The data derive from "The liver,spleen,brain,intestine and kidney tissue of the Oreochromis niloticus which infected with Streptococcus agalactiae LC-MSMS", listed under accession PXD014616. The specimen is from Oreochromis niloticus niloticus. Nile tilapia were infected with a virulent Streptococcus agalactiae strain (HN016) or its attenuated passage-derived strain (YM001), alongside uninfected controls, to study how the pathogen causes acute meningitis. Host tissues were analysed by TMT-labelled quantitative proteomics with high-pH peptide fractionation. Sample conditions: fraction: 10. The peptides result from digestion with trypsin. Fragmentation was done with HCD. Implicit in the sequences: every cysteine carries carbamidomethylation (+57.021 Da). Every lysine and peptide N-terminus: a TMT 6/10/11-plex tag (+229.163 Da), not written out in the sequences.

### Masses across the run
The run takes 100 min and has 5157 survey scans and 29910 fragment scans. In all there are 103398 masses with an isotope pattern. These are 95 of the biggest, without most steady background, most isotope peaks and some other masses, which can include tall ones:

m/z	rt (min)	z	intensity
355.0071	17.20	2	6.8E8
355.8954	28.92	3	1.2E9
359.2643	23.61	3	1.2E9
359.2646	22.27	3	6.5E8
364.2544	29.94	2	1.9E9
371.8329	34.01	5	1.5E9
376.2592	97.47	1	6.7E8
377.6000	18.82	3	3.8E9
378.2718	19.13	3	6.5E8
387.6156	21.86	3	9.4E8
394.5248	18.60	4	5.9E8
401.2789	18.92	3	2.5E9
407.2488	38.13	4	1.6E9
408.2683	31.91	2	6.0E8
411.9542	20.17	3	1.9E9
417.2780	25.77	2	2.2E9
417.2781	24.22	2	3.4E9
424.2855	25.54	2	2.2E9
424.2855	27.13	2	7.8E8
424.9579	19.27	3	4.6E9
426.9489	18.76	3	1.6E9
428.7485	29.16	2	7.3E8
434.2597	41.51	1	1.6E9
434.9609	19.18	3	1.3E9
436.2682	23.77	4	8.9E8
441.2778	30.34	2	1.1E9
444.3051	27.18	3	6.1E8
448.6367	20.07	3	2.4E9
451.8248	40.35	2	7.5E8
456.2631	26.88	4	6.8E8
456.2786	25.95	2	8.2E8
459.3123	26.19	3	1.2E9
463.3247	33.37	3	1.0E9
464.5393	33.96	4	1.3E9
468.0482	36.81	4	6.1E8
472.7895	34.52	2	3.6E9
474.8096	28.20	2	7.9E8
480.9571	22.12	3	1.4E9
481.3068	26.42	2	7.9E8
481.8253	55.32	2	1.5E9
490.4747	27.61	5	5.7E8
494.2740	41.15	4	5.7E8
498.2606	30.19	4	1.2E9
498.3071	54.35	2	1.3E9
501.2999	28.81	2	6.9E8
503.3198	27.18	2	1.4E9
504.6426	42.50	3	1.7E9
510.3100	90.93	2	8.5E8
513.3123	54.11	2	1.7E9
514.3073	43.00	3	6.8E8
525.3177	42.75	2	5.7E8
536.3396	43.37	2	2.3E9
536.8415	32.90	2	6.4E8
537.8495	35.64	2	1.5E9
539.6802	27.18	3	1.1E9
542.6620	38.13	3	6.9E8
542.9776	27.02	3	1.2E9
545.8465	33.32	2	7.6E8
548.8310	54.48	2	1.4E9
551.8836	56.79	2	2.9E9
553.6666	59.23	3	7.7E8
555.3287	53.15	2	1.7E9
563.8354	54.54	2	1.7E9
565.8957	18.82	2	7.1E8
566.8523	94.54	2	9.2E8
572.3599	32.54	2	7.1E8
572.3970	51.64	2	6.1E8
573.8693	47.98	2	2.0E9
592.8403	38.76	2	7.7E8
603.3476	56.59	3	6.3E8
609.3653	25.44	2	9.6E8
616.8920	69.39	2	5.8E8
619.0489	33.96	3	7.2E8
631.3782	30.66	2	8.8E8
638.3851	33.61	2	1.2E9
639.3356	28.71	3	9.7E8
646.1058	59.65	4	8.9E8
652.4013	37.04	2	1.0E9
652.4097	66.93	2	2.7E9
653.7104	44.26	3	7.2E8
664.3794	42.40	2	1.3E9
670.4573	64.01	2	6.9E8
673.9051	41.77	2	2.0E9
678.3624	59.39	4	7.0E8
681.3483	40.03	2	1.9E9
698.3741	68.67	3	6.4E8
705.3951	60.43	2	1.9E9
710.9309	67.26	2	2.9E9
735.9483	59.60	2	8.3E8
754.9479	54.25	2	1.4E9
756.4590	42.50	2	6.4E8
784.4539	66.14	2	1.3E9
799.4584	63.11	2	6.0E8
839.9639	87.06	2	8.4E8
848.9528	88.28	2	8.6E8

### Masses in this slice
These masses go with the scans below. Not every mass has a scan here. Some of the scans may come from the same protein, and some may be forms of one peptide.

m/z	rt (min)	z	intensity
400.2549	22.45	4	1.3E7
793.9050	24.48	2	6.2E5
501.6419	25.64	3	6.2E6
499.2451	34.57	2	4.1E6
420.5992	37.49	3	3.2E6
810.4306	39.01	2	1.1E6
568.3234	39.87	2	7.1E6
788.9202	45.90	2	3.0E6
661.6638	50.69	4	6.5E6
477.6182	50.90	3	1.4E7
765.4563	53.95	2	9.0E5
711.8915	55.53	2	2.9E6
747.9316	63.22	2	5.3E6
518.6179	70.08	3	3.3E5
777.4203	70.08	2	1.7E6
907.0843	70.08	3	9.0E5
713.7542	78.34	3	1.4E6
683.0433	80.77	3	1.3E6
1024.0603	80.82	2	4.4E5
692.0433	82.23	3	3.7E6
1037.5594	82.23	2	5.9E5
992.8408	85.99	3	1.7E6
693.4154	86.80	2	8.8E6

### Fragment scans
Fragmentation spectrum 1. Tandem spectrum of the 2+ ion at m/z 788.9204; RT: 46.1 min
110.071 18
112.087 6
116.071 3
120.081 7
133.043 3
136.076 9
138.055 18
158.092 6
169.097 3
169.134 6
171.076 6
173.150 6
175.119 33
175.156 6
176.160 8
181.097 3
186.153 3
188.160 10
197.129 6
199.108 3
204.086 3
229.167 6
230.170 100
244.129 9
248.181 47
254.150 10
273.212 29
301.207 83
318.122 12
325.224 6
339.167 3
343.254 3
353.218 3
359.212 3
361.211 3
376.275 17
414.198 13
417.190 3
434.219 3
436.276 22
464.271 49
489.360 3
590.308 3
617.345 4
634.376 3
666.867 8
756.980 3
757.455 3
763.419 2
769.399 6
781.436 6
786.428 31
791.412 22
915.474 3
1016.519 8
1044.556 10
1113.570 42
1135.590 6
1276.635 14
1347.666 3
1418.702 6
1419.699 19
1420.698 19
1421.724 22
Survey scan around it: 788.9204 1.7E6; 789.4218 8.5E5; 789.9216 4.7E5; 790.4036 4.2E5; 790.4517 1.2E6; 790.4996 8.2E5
Labelled peaks: 112.087 = Imm-R-NH3, 133.043 = Imm-C(cam), 136.076 = Imm-Y, 158.092 = y1-NH3, 169.134 = PV-CO internal, 175.119 = y1, 181.097 = PT-H2O internal, 197.129 = PV internal, 199.108 = PT internal, 230.170 = whole tag, 254.150 = PVG internal, 273.212 = a1, 301.207 = b1, 318.122 = y2-NH3, 353.218 = PVGV internal, 417.190 = y3-NH3, 434.219 = y3, 436.276 = a2, 464.271 = b2, 590.308 = y5, 763.419 = a5, 769.399 = y7-NH3, 786.428 = y7, 791.412 = b5, 915.474 = y8, 1016.519 = y9, 1044.556 = b8, 1113.570 = y10, 1276.635 = y11
Peptide: AYPTEPVGVVCR
Confidence: 99%
Alternatives: none in contention
Protein: UDP-N-acetylglucosamine pyrophosphorylase 1, like 1 (UAP1L1, A0A669BJ28)

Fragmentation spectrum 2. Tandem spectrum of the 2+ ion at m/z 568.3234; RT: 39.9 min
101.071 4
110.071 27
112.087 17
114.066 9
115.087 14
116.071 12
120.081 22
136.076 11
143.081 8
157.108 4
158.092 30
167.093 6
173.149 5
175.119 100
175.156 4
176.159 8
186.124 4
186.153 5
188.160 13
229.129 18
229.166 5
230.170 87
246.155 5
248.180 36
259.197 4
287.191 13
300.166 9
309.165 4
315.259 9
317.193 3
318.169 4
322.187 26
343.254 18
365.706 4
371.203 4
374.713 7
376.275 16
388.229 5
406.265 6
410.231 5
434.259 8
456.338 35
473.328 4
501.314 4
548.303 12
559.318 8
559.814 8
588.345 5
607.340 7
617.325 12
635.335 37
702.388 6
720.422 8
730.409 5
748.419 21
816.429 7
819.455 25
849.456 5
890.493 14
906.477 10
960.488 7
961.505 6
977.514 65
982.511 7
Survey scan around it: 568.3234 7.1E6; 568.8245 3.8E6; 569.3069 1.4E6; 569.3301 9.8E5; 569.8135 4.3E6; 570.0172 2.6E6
Labelled peaks: 112.087 = Imm-R-NH3, 115.087 = AA-CO internal, 120.081 = Imm-F, 143.081 = AA internal, 157.108 = y1-H2O, 158.092 = y1-NH3, 175.119 = y1, 229.129 = y2-NH3, 230.170 = whole tag, 246.155 = y2, 259.197 = a1, 287.191 = b1, 300.166 = y3-NH3, 317.193 = y3, 371.203 = y4-NH3, 388.229 = y4, 406.265 = a2, 434.259 = b2, 501.314 = y5, 548.303 = b3, 559.318 = prec-H2O^2+, 559.814 = prec-NH3^2+, 588.345 = y6, 607.340 = a4, 617.325 = b4-H2O, 635.335 = b4, 702.388 = y7, 720.422 = a5, 730.409 = b5-H2O, 748.419 = b5, 819.455 = b6, 849.456 = y8, 890.493 = b7
Peptide: GFNSLAAAR
Confidence: 99%
Alternatives: none in contention
Protein: Epoxide hydrolase (LOC100711636, I3JUQ8)

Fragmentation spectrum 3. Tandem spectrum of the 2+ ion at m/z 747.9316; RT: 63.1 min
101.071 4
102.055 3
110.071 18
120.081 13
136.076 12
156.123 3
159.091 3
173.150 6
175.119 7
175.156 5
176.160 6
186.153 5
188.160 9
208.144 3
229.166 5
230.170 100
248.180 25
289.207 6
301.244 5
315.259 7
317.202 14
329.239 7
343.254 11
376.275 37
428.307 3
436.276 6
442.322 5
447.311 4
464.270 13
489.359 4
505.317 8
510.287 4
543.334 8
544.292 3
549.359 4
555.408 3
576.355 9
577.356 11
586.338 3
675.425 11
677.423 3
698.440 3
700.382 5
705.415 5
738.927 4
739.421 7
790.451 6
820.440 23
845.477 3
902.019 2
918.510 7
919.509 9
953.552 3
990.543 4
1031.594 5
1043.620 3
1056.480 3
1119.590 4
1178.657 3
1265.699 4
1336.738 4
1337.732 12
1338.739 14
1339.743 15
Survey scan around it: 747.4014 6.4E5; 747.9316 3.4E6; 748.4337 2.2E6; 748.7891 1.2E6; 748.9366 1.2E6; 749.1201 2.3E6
Labelled peaks: 101.071 = Imm-Q, 102.055 = Imm-E, 120.081 = Imm-F, 230.170 = whole tag, 289.207 = a1, 317.202 = b1, 376.275 = y1, 436.276 = a2, 464.270 = b2, 505.317 = y2, 549.359 = a3, 576.355 = y3, 577.356 = b3, 675.425 = y4, 677.423 = a4, 705.415 = b4, 738.927 = prec-H2O^2+, 739.421 = prec-NH3^2+, 790.451 = y5, 820.440 = b5, 918.510 = y6, 919.509 = b6, 990.543 = b7, 1031.594 = y7, 1119.590 = b8, 1178.657 = y8
Peptide: SFLQDVAEK
Confidence: 99%
Alternatives: none in contention
Protein: UDP-N-acetylglucosamine pyrophosphorylase 1, like 1 (UAP1L1, A0A669BJ28)

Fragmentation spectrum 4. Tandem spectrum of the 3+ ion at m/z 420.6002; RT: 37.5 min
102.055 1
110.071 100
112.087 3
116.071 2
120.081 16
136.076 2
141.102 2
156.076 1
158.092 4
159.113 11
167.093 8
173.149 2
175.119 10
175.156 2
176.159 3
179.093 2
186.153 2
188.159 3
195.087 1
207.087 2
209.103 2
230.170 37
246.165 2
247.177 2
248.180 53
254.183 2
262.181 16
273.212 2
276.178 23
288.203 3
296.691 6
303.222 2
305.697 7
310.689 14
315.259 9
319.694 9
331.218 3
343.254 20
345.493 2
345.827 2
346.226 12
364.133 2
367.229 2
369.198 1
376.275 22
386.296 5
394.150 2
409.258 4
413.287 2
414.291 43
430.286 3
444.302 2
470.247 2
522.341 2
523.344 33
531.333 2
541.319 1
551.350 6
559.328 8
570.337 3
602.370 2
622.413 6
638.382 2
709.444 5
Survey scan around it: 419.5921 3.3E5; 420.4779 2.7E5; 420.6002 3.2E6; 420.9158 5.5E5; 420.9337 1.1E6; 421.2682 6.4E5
Labelled peaks: 110.071 = Imm-H, 120.081 = Imm-F, 209.103 = AH internal, 230.170 = whole tag, 276.178 = b3^2+, 310.689 = b4-H2O^2+, 315.259 = a1, 319.694 = b4^2+, 343.254 = b1, 376.275 = y1, 386.296 = a2, 414.291 = b2, 523.344 = y2, 551.350 = b3, 622.413 = y3, 638.382 = b4, 709.444 = y4
Peptide: IAHSVFK
Confidence: 99%
Alternatives: none in contention
Protein: Arachidonate--CoA ligase (SLC27A4, A0A669EZA7)

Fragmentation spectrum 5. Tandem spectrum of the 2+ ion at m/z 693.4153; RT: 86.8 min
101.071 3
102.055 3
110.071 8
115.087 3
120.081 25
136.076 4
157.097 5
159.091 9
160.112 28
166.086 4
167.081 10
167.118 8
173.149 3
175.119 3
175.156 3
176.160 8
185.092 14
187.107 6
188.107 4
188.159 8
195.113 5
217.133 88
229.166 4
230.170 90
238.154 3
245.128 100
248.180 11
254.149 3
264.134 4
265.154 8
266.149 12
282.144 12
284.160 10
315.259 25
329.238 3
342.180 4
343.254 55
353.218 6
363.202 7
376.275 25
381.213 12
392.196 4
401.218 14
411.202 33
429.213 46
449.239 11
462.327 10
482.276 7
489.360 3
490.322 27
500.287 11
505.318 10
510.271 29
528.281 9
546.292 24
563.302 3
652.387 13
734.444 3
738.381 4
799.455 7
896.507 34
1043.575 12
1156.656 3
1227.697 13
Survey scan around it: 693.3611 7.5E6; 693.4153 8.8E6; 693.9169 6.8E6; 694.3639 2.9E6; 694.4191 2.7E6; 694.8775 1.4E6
Labelled peaks: 102.055 = Imm-E, 120.081 = Imm-F, 230.170 = whole tag, 315.259 = a1, 343.254 = b1, 376.275 = y1, 392.196 = FPF internal, 462.327 = a2, 490.322 = b2, 505.318 = y2, 652.387 = y3, 734.444 = b4, 799.455 = y4, 896.507 = y5, 1043.575 = y6
Peptide: LFPFFEK
Confidence: 99%
Alternatives: none in contention
Protein: Epoxide hydrolase (LOC100711636, I3JUQ8)

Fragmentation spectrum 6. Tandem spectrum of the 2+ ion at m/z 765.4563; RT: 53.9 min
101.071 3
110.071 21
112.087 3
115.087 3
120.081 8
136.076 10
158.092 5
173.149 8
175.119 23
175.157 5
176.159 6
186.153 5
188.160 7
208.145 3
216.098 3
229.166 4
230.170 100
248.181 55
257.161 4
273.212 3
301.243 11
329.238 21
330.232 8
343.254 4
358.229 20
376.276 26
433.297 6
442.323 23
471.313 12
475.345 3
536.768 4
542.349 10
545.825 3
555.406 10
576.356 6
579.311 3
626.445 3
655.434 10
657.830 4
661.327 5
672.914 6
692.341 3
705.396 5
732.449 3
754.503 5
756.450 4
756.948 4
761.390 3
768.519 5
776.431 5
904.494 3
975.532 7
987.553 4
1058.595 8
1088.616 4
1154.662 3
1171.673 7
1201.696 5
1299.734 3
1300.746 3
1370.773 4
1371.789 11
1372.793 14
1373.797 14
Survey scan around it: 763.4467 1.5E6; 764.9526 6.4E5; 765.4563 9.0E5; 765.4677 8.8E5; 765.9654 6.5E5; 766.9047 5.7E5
Labelled peaks: 101.071 = Imm-Q, 112.087 = Imm-R-NH3, 158.092 = y1-NH3, 175.119 = y1, 230.170 = whole tag, 257.161 = y2-NH3, 330.232 = a1, 358.229 = b1, 471.313 = b2, 542.349 = b3, 655.434 = b4, 761.390 = y7, 768.519 = b5, 987.553 = y9, 1058.595 = y10, 1154.662 = y11-NH3, 1171.673 = y11
Peptide: QLALLNTNSAVR with an M+1 precursor
Confidence: 99%
Alternatives: none in contention
Protein: Eukaryotic translation initiation factor 3 subunit I (EIF3I, A0A669CEE3)

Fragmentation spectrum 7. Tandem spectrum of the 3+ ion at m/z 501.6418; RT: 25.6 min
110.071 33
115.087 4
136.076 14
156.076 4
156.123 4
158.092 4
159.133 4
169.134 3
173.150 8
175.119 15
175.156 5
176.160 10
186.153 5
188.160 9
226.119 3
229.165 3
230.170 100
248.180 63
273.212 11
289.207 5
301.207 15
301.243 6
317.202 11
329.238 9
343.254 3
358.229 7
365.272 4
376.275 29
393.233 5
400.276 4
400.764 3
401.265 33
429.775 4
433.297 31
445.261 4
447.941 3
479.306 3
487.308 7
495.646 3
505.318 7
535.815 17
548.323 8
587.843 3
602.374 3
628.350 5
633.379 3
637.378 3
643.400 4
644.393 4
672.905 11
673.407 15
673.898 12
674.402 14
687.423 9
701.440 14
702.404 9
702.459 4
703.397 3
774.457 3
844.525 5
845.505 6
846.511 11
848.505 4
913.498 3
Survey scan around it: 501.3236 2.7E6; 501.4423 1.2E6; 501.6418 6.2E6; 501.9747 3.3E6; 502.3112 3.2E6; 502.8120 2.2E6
Labelled peaks: 230.170 = whole tag, 301.243 = a1, 329.238 = b1, 376.275 = y1, 401.265 = b3^2+, 429.775 = b4^2+, 433.297 = y2, 535.815 = b6^2+, 548.323 = y3, 587.843 = y7^2+, 628.350 = y4-NH3, 702.404 = y5
Peptide: VKDGPN(deam)GK
Confidence: 99%
Alternatives: none in contention
Protein: Sterol carrier protein 2b (scp2b, A0A669BAI6)

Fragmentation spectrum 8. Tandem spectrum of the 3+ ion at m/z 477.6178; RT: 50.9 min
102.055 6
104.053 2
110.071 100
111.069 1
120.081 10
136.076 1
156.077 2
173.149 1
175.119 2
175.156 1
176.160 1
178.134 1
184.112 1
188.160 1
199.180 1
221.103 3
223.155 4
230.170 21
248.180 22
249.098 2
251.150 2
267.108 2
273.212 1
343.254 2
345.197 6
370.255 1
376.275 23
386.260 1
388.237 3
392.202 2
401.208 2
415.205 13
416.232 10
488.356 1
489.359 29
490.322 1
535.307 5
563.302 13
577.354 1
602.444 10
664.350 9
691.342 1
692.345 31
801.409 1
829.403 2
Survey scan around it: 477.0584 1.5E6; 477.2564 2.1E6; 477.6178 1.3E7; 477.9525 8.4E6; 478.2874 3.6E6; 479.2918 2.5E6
Labelled peaks: 102.055 = Imm-E, 110.071 = Imm-H, 120.081 = Imm-F, 223.155 = HI-CO internal, 230.170 = whole tag, 249.098 = EH-H2O internal, 251.150 = HI internal, 267.108 = EH internal, 345.197 = b1, 370.255 = y4^2+, 376.275 = y1, 388.237 = a2, 415.205 = b5^2+, 416.232 = b2, 489.359 = y2, 535.307 = a3, 563.302 = b3, 602.444 = y3, 664.350 = a4, 692.345 = b4, 801.409 = a5, 829.403 = b5
Peptide: DAFEHIIK
Confidence: 99%
Alternatives: none in contention
Protein: Nicotinamide phosphoribosyltransferase (NAMPT, A0A669CEK7)

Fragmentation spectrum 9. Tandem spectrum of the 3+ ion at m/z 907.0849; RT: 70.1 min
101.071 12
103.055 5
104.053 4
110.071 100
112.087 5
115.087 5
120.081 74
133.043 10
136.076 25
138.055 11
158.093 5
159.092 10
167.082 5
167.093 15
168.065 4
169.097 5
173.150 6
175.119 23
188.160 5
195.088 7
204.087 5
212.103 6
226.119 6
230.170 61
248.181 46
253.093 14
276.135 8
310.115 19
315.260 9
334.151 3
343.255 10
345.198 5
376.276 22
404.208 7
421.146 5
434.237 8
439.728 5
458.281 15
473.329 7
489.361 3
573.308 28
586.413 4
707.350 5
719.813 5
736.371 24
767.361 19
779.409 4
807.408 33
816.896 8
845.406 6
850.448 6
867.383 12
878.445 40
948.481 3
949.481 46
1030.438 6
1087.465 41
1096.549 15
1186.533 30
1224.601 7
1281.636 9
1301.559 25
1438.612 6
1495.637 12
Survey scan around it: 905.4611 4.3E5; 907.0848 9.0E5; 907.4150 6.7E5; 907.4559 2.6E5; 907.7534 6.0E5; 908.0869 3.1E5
Labelled peaks: 101.071 = Imm-Q, 110.071 = Imm-H, 112.087 = Imm-R-NH3, 120.081 = Imm-F, 133.043 = Imm-C(cam), 136.076 = Imm-Y, 158.093 = y1-NH3, 167.093 = GH-CO internal, 175.119 = y1, 195.088 = GH internal, 230.170 = whole tag, 253.093 = HD internal, 276.135 = FQ internal, 310.115 = GHD internal, 315.260 = a1, 343.255 = b1, 434.237 = y4, 458.281 = b2, 573.308 = b3, 707.350 = y6, 719.813 = y12^2+, 736.371 = b4, 767.361 = b12^2+, 779.409 = a5, 807.408 = b5, 816.896 = b13^2+, 845.406 = b14^2+, 850.448 = a6, 867.383 = y7, 878.445 = b6, 949.481 = b7, 1030.438 = y8, 1087.465 = y9, 1096.549 = b8, 1186.533 = y10, 1224.601 = b9, 1281.636 = b10, 1301.559 = y11, 1438.612 = y12, 1495.637 = y13
Peptide: LDDYAAAFQGHDVGYCCLGTTR
Confidence: 99%
Alternatives: none in contention
Protein: Protein HTATIP2 (HTATIP2, I3JJG7)

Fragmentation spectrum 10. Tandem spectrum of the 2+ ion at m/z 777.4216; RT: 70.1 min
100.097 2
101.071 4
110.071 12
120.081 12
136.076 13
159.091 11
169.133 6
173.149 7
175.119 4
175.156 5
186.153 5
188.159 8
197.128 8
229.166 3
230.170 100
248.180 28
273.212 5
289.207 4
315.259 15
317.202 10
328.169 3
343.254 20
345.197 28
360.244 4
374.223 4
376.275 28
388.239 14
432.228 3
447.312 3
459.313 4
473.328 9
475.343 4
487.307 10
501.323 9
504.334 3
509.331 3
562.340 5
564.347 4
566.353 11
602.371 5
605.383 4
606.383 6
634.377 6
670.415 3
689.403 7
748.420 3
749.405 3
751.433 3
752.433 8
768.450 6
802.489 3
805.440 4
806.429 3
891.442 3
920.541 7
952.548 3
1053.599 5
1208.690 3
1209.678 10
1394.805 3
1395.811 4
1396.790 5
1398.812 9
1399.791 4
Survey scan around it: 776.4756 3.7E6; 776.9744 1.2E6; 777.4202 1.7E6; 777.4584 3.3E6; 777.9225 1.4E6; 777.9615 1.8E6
Labelled peaks: 120.081 = Imm-F, 159.091 = Imm-W, 230.170 = whole tag, 317.202 = a1, 345.197 = b1, 376.275 = y1, 432.228 = b2, 487.307 = y2-H2O, 562.340 = y3, 748.420 = y4, 749.405 = b5, 805.440 = y5, 806.429 = b6
Peptide: N(deam)SFGLGWGEK
Confidence: 99%
Alternatives: none in contention
Protein: Cathepsin L.1 (LOC100705883, A0A669D2M2)

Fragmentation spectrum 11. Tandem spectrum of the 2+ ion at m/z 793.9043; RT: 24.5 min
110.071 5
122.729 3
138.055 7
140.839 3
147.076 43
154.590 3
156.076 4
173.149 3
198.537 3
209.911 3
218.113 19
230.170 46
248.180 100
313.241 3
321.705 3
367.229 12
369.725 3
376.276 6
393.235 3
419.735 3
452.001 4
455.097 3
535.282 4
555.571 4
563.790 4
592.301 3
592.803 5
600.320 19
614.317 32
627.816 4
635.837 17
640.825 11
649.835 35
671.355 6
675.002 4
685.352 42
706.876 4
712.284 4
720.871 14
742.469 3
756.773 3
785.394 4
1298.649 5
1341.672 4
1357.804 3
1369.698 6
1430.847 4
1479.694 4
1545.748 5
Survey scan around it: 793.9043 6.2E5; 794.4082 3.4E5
Labelled peaks: nothing assigned
Peptide: not identified

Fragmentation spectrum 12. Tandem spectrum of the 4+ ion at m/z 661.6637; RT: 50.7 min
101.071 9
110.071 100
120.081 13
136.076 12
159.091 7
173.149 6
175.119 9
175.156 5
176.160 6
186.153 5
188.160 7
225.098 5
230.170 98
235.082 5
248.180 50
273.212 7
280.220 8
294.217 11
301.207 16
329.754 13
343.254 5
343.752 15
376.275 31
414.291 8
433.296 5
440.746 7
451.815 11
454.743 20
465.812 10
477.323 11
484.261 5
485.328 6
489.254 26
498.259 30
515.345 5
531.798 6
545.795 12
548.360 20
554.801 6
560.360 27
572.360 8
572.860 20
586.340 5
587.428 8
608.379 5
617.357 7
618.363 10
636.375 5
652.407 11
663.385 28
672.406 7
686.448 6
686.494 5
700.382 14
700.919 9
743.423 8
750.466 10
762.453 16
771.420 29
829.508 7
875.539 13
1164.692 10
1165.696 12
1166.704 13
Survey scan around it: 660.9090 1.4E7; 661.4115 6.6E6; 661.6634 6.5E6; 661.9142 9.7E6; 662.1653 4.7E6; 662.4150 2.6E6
Labelled peaks: 101.071 = Imm-Q, 120.081 = Imm-F, 230.170 = whole tag, 294.217 = b1^2+, 343.752 = b2^2+, 376.275 = y1, 465.812 = b4^2+, 515.345 = b5^2+, 560.360 = y3, 572.860 = b6^2+, 587.428 = b1, 608.379 = b7^2+, 672.406 = b8^2+, 686.494 = b2, 700.919 = b9^2+
Peptide: KVPFVDAQGVQVKPSK
Confidence: 99%
Alternatives: none in contention
Protein: UDP-N-acetylglucosamine pyrophosphorylase 1, like 1 (UAP1L1, A0A669BJ28)

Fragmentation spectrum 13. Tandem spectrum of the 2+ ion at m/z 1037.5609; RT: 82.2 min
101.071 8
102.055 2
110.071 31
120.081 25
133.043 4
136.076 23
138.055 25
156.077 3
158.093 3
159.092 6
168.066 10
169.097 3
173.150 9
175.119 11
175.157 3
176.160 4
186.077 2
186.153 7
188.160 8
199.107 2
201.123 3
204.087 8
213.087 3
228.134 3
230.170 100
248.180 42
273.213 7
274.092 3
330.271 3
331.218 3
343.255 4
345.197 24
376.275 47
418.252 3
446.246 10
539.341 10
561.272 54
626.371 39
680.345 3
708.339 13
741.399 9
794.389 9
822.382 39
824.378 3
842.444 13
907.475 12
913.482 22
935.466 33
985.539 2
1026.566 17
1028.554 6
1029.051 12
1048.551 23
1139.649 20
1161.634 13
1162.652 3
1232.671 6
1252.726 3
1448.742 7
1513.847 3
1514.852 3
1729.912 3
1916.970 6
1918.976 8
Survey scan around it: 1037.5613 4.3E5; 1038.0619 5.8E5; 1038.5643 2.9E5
Labelled peaks: 120.081 = Imm-F, 136.076 = Imm-Y, 228.134 = NI internal, 230.170 = whole tag, 345.197 = b1, 376.275 = y1, 418.252 = a2, 446.246 = b2, 539.341 = y2, 561.272 = b3, 626.371 = y3, 680.345 = a4, 708.339 = b4, 741.399 = y4, 794.389 = a5, 822.382 = b5, 842.444 = y5, 907.475 = a6, 913.482 = y6, 935.466 = b6, 1026.566 = y7, 1028.554 = prec-H2O^2+, 1029.051 = prec-NH3^2+, 1048.551 = b7, 1139.649 = y8, 1161.634 = b8, 1232.671 = b9, 1252.726 = y9, 1448.742 = b11, 1513.847 = y11, 1514.852 = y11 isotope, 1729.912 = y13
Peptide: DTDFNILLATDSYK
Confidence: 99%
Alternatives: none in contention
Protein: Nicotinamide phosphoribosyltransferase (NAMPT, A0A669CEK7)

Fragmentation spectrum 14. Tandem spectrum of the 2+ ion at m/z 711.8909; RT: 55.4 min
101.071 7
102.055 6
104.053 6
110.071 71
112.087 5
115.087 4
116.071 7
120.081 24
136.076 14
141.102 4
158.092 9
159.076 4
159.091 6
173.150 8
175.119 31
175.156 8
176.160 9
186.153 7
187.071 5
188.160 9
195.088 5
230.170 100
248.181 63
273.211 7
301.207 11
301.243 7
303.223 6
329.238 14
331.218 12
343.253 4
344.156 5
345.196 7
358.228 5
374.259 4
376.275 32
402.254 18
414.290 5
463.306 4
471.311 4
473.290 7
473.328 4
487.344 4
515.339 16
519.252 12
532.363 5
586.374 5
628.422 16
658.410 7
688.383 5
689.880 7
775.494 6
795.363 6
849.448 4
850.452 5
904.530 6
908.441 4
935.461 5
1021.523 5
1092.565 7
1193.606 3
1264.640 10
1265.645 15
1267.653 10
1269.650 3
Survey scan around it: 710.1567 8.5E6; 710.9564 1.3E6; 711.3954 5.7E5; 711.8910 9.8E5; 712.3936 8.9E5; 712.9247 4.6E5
Labelled peaks: 102.055 = Imm-E, 112.087 = Imm-R-NH3, 120.081 = Imm-F, 158.092 = y1-NH3, 175.119 = y1, 230.170 = whole tag, 303.223 = a1, 331.218 = b1, 344.156 = y3-NH3, 374.259 = a2, 402.254 = b2, 487.344 = a3, 515.339 = b3, 519.252 = y5, 628.422 = b4, 775.494 = b5, 795.363 = y7, 904.530 = b6, 908.441 = y8, 1021.523 = y9, 1092.565 = y10
Peptide: TALIFEGTGER
Confidence: 99%
Alternatives: none in contention
Protein: Arachidonate--CoA ligase (SLC27A4, A0A669EZA7)

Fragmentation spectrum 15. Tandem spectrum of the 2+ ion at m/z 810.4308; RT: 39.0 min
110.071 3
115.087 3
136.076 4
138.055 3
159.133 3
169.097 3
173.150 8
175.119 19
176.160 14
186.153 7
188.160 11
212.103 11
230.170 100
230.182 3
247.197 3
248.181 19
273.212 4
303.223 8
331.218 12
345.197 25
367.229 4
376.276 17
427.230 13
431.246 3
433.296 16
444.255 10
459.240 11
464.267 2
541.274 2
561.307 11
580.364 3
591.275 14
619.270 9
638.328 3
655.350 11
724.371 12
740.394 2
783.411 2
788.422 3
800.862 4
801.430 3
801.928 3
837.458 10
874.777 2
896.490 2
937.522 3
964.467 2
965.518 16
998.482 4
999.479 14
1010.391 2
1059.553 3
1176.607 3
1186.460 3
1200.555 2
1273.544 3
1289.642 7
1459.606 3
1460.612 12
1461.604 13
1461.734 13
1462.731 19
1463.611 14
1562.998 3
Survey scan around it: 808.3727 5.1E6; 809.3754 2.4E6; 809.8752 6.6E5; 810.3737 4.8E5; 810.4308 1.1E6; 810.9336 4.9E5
Labelled peaks: 136.076 = Imm-Y, 175.119 = y1, 230.170 = whole tag, 303.223 = a1, 331.218 = b1, 427.230 = y4-NH3, 444.255 = y4, 541.274 = y5-NH3, 561.307 = b3, 638.328 = y6-NH3, 655.350 = y6, 724.371 = b4, 783.411 = y7, 801.430 = prec-H2O^2+, 801.928 = prec-NH3^2+, 837.458 = b5, 896.490 = y8, 937.522 = a6, 965.518 = b6, 1059.553 = y9, 1176.607 = b8, 1289.642 = y11
Peptide: TTEYLQPNPATR
Confidence: 99%
Alternatives: none in contention
Protein: SH3 domain containing GRB2 like 2a, endophilin A1 (SH3GL2, A0A669EUB7)

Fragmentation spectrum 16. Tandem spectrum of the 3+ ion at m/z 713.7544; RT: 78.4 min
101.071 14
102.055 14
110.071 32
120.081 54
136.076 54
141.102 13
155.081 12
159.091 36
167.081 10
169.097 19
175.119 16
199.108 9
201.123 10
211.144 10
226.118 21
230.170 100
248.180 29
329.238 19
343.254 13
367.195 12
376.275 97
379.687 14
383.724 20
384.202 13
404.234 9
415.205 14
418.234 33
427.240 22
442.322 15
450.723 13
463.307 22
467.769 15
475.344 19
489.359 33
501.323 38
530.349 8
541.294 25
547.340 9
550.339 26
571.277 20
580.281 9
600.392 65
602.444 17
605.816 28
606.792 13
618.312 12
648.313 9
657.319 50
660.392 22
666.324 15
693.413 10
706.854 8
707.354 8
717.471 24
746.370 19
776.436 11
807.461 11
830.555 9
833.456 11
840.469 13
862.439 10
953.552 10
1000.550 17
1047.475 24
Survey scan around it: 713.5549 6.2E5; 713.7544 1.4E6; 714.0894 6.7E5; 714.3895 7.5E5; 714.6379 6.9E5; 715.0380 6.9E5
Labelled peaks: 101.071 = Imm-Q, 102.055 = Imm-E, 110.071 = Imm-H, 230.170 = whole tag, 343.254 = b1, 376.275 = y1, 383.724 = b5^2+, 418.234 = b6-H2O^2+, 427.240 = b6^2+, 467.769 = b7-H2O^2+, 489.359 = y2, 541.294 = b8^2+, 602.444 = y3, 605.816 = b9^2+, 717.471 = y4, 830.555 = y5
Peptide: IHSAQSVEEVLDIIK
Confidence: 99%
Alternatives: none in contention
Protein: Peptidase M20 domain containing 1, tandem duplicate 1 (PM20D1, A0A669CDH9)

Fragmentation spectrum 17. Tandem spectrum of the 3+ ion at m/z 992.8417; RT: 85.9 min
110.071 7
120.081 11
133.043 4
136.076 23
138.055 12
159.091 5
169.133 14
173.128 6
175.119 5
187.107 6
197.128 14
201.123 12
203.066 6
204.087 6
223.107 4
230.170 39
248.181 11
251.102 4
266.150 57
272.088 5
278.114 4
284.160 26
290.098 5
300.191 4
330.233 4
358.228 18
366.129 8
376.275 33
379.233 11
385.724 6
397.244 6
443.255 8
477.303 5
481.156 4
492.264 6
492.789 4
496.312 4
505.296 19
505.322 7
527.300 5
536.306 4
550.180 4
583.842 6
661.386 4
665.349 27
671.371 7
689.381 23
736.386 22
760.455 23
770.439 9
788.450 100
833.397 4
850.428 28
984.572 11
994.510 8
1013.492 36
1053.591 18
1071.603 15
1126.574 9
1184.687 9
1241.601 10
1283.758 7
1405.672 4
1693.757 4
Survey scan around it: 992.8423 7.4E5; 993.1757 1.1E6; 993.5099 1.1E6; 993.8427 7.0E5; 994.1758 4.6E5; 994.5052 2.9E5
Labelled peaks: 120.081 = Imm-F, 133.043 = Imm-C(cam), 136.076 = Imm-Y, 169.133 = VP-CO internal, 173.128 = SI-CO internal, 187.107 = SV internal, 197.128 = VP internal, 201.123 = SI internal, 203.066 = SD internal, 223.107 = SY-CO internal, 230.170 = whole tag, 251.102 = SY internal, 266.150 = PSV-H2O internal, 272.088 = SDS-H2O internal, 278.114 = YN internal, 284.160 = PSV internal, 290.098 = SDS internal, 300.191 = VSI internal, 330.233 = a1, 358.228 = b1, 366.129 = DSY internal, 376.275 = y1, 397.244 = PVSI internal, 477.303 = a2, 481.156 = DSYD internal, 496.312 = PVSIV internal, 505.296 = b2, 505.322 = y2, 661.386 = a4, 665.349 = y3, 671.371 = b4-H2O, 689.381 = b4, 736.386 = y4, 760.455 = a5, 770.439 = b5-H2O, 788.450 = b5, 833.397 = y5-NH3, 850.428 = y5, 984.572 = b7, 1013.492 = y6, 1053.591 = b8-H2O, 1071.603 = b8, 1126.574 = y7, 1184.687 = b9, 1241.601 = y8, 1283.758 = b10, 1693.757 = y12
Peptide: QFPSVPVSIVSDSYDIYNACEK
Confidence: 99%
Alternatives: none in contention
Protein: Nicotinamide phosphoribosyltransferase (NAMPT, A0A669CEK7)

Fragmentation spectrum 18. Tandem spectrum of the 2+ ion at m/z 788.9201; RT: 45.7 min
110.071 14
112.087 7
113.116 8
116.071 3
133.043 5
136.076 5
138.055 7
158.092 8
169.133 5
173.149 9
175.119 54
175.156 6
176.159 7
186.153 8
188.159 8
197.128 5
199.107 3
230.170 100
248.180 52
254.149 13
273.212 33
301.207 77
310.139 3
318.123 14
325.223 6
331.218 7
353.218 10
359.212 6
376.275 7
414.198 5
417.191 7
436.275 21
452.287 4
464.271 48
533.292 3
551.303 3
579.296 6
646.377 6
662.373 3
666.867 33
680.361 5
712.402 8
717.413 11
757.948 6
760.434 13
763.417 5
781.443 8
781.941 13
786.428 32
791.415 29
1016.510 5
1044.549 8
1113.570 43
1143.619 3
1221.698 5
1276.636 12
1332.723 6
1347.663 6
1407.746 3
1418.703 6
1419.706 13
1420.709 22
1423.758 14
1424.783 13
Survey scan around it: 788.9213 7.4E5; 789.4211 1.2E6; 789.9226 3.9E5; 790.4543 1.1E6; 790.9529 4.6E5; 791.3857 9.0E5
Same precursor as scan 1 and at about the same time. Recurring here: scan 1's b2, b5, b8, y1, y7, y9, y10 and y11.
Labelled peaks: 112.087 = Imm-R-NH3, 133.043 = Imm-C(cam), 136.076 = Imm-Y, 158.092 = y1-NH3, 169.133 = PV-CO internal, 175.119 = y1, 197.128 = PV internal, 199.107 = PT internal, 230.170 = whole tag, 254.149 = PVG internal, 273.212 = a1, 301.207 = b1, 318.123 = y2-NH3, 353.218 = PVGV internal, 417.191 = y3-NH3, 436.275 = a2, 452.287 = PVGVV internal, 464.271 = b2, 533.292 = y4, 662.373 = b4, 763.417 = a5, 786.428 = y7, 791.415 = b5, 1016.510 = y9, 1044.549 = b8, 1113.570 = y10, 1143.619 = b9, 1276.636 = y11
Peptide: AYPTEPVGVVCR
Confidence: 99%
Alternatives: none in contention
Protein: UDP-N-acetylglucosamine pyrophosphorylase 1, like 1 (UAP1L1, A0A669BJ28)

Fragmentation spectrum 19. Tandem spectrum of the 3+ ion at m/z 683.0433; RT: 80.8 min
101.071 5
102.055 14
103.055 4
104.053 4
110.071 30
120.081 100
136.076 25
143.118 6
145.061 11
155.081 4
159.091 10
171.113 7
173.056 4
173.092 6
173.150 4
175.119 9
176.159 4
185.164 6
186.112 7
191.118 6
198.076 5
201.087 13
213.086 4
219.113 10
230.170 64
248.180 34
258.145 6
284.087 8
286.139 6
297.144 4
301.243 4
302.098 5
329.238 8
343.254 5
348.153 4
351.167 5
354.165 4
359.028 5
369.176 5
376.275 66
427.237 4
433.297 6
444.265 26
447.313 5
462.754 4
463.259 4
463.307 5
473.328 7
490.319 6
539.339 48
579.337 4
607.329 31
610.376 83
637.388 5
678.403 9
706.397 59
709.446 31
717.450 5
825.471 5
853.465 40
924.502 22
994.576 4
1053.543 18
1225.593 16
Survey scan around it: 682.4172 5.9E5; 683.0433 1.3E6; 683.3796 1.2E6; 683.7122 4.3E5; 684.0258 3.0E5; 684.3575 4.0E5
Labelled peaks: 102.055 = Imm-E, 120.081 = Imm-F, 136.076 = Imm-Y, 143.118 = GL-CO internal, 145.061 = N(deam)G-CO internal, 171.113 = GL internal, 173.056 = N(deam)G internal, 173.092 = AE-CO internal, 191.118 = FA-CO internal, 201.087 = AE internal, 219.113 = FA internal, 230.170 = whole tag, 284.087 = EN(deam)G-H2O internal, 286.139 = N(deam)GL internal, 301.243 = a1, 302.098 = EN(deam)G internal, 329.238 = b1, 348.153 = FAE internal, 376.275 = y1, 444.265 = b2, 539.339 = y2, 579.337 = a3, 607.329 = b3, 610.376 = y3, 678.403 = a4, 706.397 = b4, 709.446 = y4, 825.471 = a5, 853.465 = b5, 924.502 = b6, 994.576 = y7, 1053.543 = b7, 1225.593 = b9
Peptide: VDYVFAEN(deam)GLVAYK
Confidence: 95%
Alternatives: none in contention
Protein: Phosphomannomutase (pmm2, I3JI11)

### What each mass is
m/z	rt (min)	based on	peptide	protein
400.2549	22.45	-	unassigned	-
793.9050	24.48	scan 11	unassigned	-
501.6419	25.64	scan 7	VKDGPN(deam)GK	scp2b
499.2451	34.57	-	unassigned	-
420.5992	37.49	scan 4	IAHSVFK	SLC27A4
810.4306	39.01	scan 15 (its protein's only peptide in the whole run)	TTEYLQPNPATR	SH3GL2 (rests on one peptide)
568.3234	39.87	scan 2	GFNSLAAAR	Epoxide hydrolase (I3JUQ8)
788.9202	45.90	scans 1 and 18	AYPTEPVGVVCR	UAP1L1
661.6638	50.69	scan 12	KVPFVDAQGVQVKPSK	UAP1L1
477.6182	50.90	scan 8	DAFEHIIK	NAMPT
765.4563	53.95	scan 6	QLALLNTNSAVR with an M+1 precursor	EIF3I
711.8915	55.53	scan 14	TALIFEGTGER	SLC27A4
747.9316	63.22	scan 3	SFLQDVAEK	UAP1L1
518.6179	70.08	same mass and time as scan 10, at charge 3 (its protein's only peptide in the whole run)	N(deam)SFGLGWGEK	Cathepsin L.1 (A0A669D2M2) (rests on one peptide)
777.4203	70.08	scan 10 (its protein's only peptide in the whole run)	N(deam)SFGLGWGEK	Cathepsin L.1 (A0A669D2M2) (rests on one peptide)
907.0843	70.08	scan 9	LDDYAAAFQGHDVGYCCLGTTR	HTATIP2
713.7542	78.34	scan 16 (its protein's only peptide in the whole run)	IHSAQSVEEVLDIIK	PM20D1 (rests on one peptide)
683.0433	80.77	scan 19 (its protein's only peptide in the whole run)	VDYVFAEN(deam)GLVAYK	pmm2 (rests on one peptide)
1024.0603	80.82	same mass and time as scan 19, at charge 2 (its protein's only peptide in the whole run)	VDYVFAEN(deam)GLVAYK	pmm2 (rests on one peptide)
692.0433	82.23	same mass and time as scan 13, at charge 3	DTDFNILLATDSYK	NAMPT
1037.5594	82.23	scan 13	DTDFNILLATDSYK	NAMPT
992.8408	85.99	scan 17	QFPSVPVSIVSDSYDIYNACEK	NAMPT
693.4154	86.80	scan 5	LFPFFEK	Epoxide hydrolase (I3JUQ8)

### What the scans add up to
- Scans 1, 3, 12 and 18: 3 peptides of UDP-N-acetylglucosamine pyrophosphorylase 1, like 1 (UAP1L1, A0A669BJ28). These scans cover residues 283-294, 336-344 and 357-372 of its 501 residues.
- Scans 2 and 5: 2 peptides of Epoxide hydrolase (LOC100711636, I3JUQ8). These scans cover residues 211-219 and 296-302 of its 469 residues.
- Scans 4 and 14: 2 peptides of Arachidonate--CoA ligase (SLC27A4, A0A669EZA7). These scans cover residues 107-117 and 490-496 of its 660 residues.
- Scans 8, 13 and 17: 3 peptides of Nicotinamide phosphoribosyltransferase (NAMPT, A0A669CEK7). These scans cover residues 5-18 and 259-288 of its 494 residues.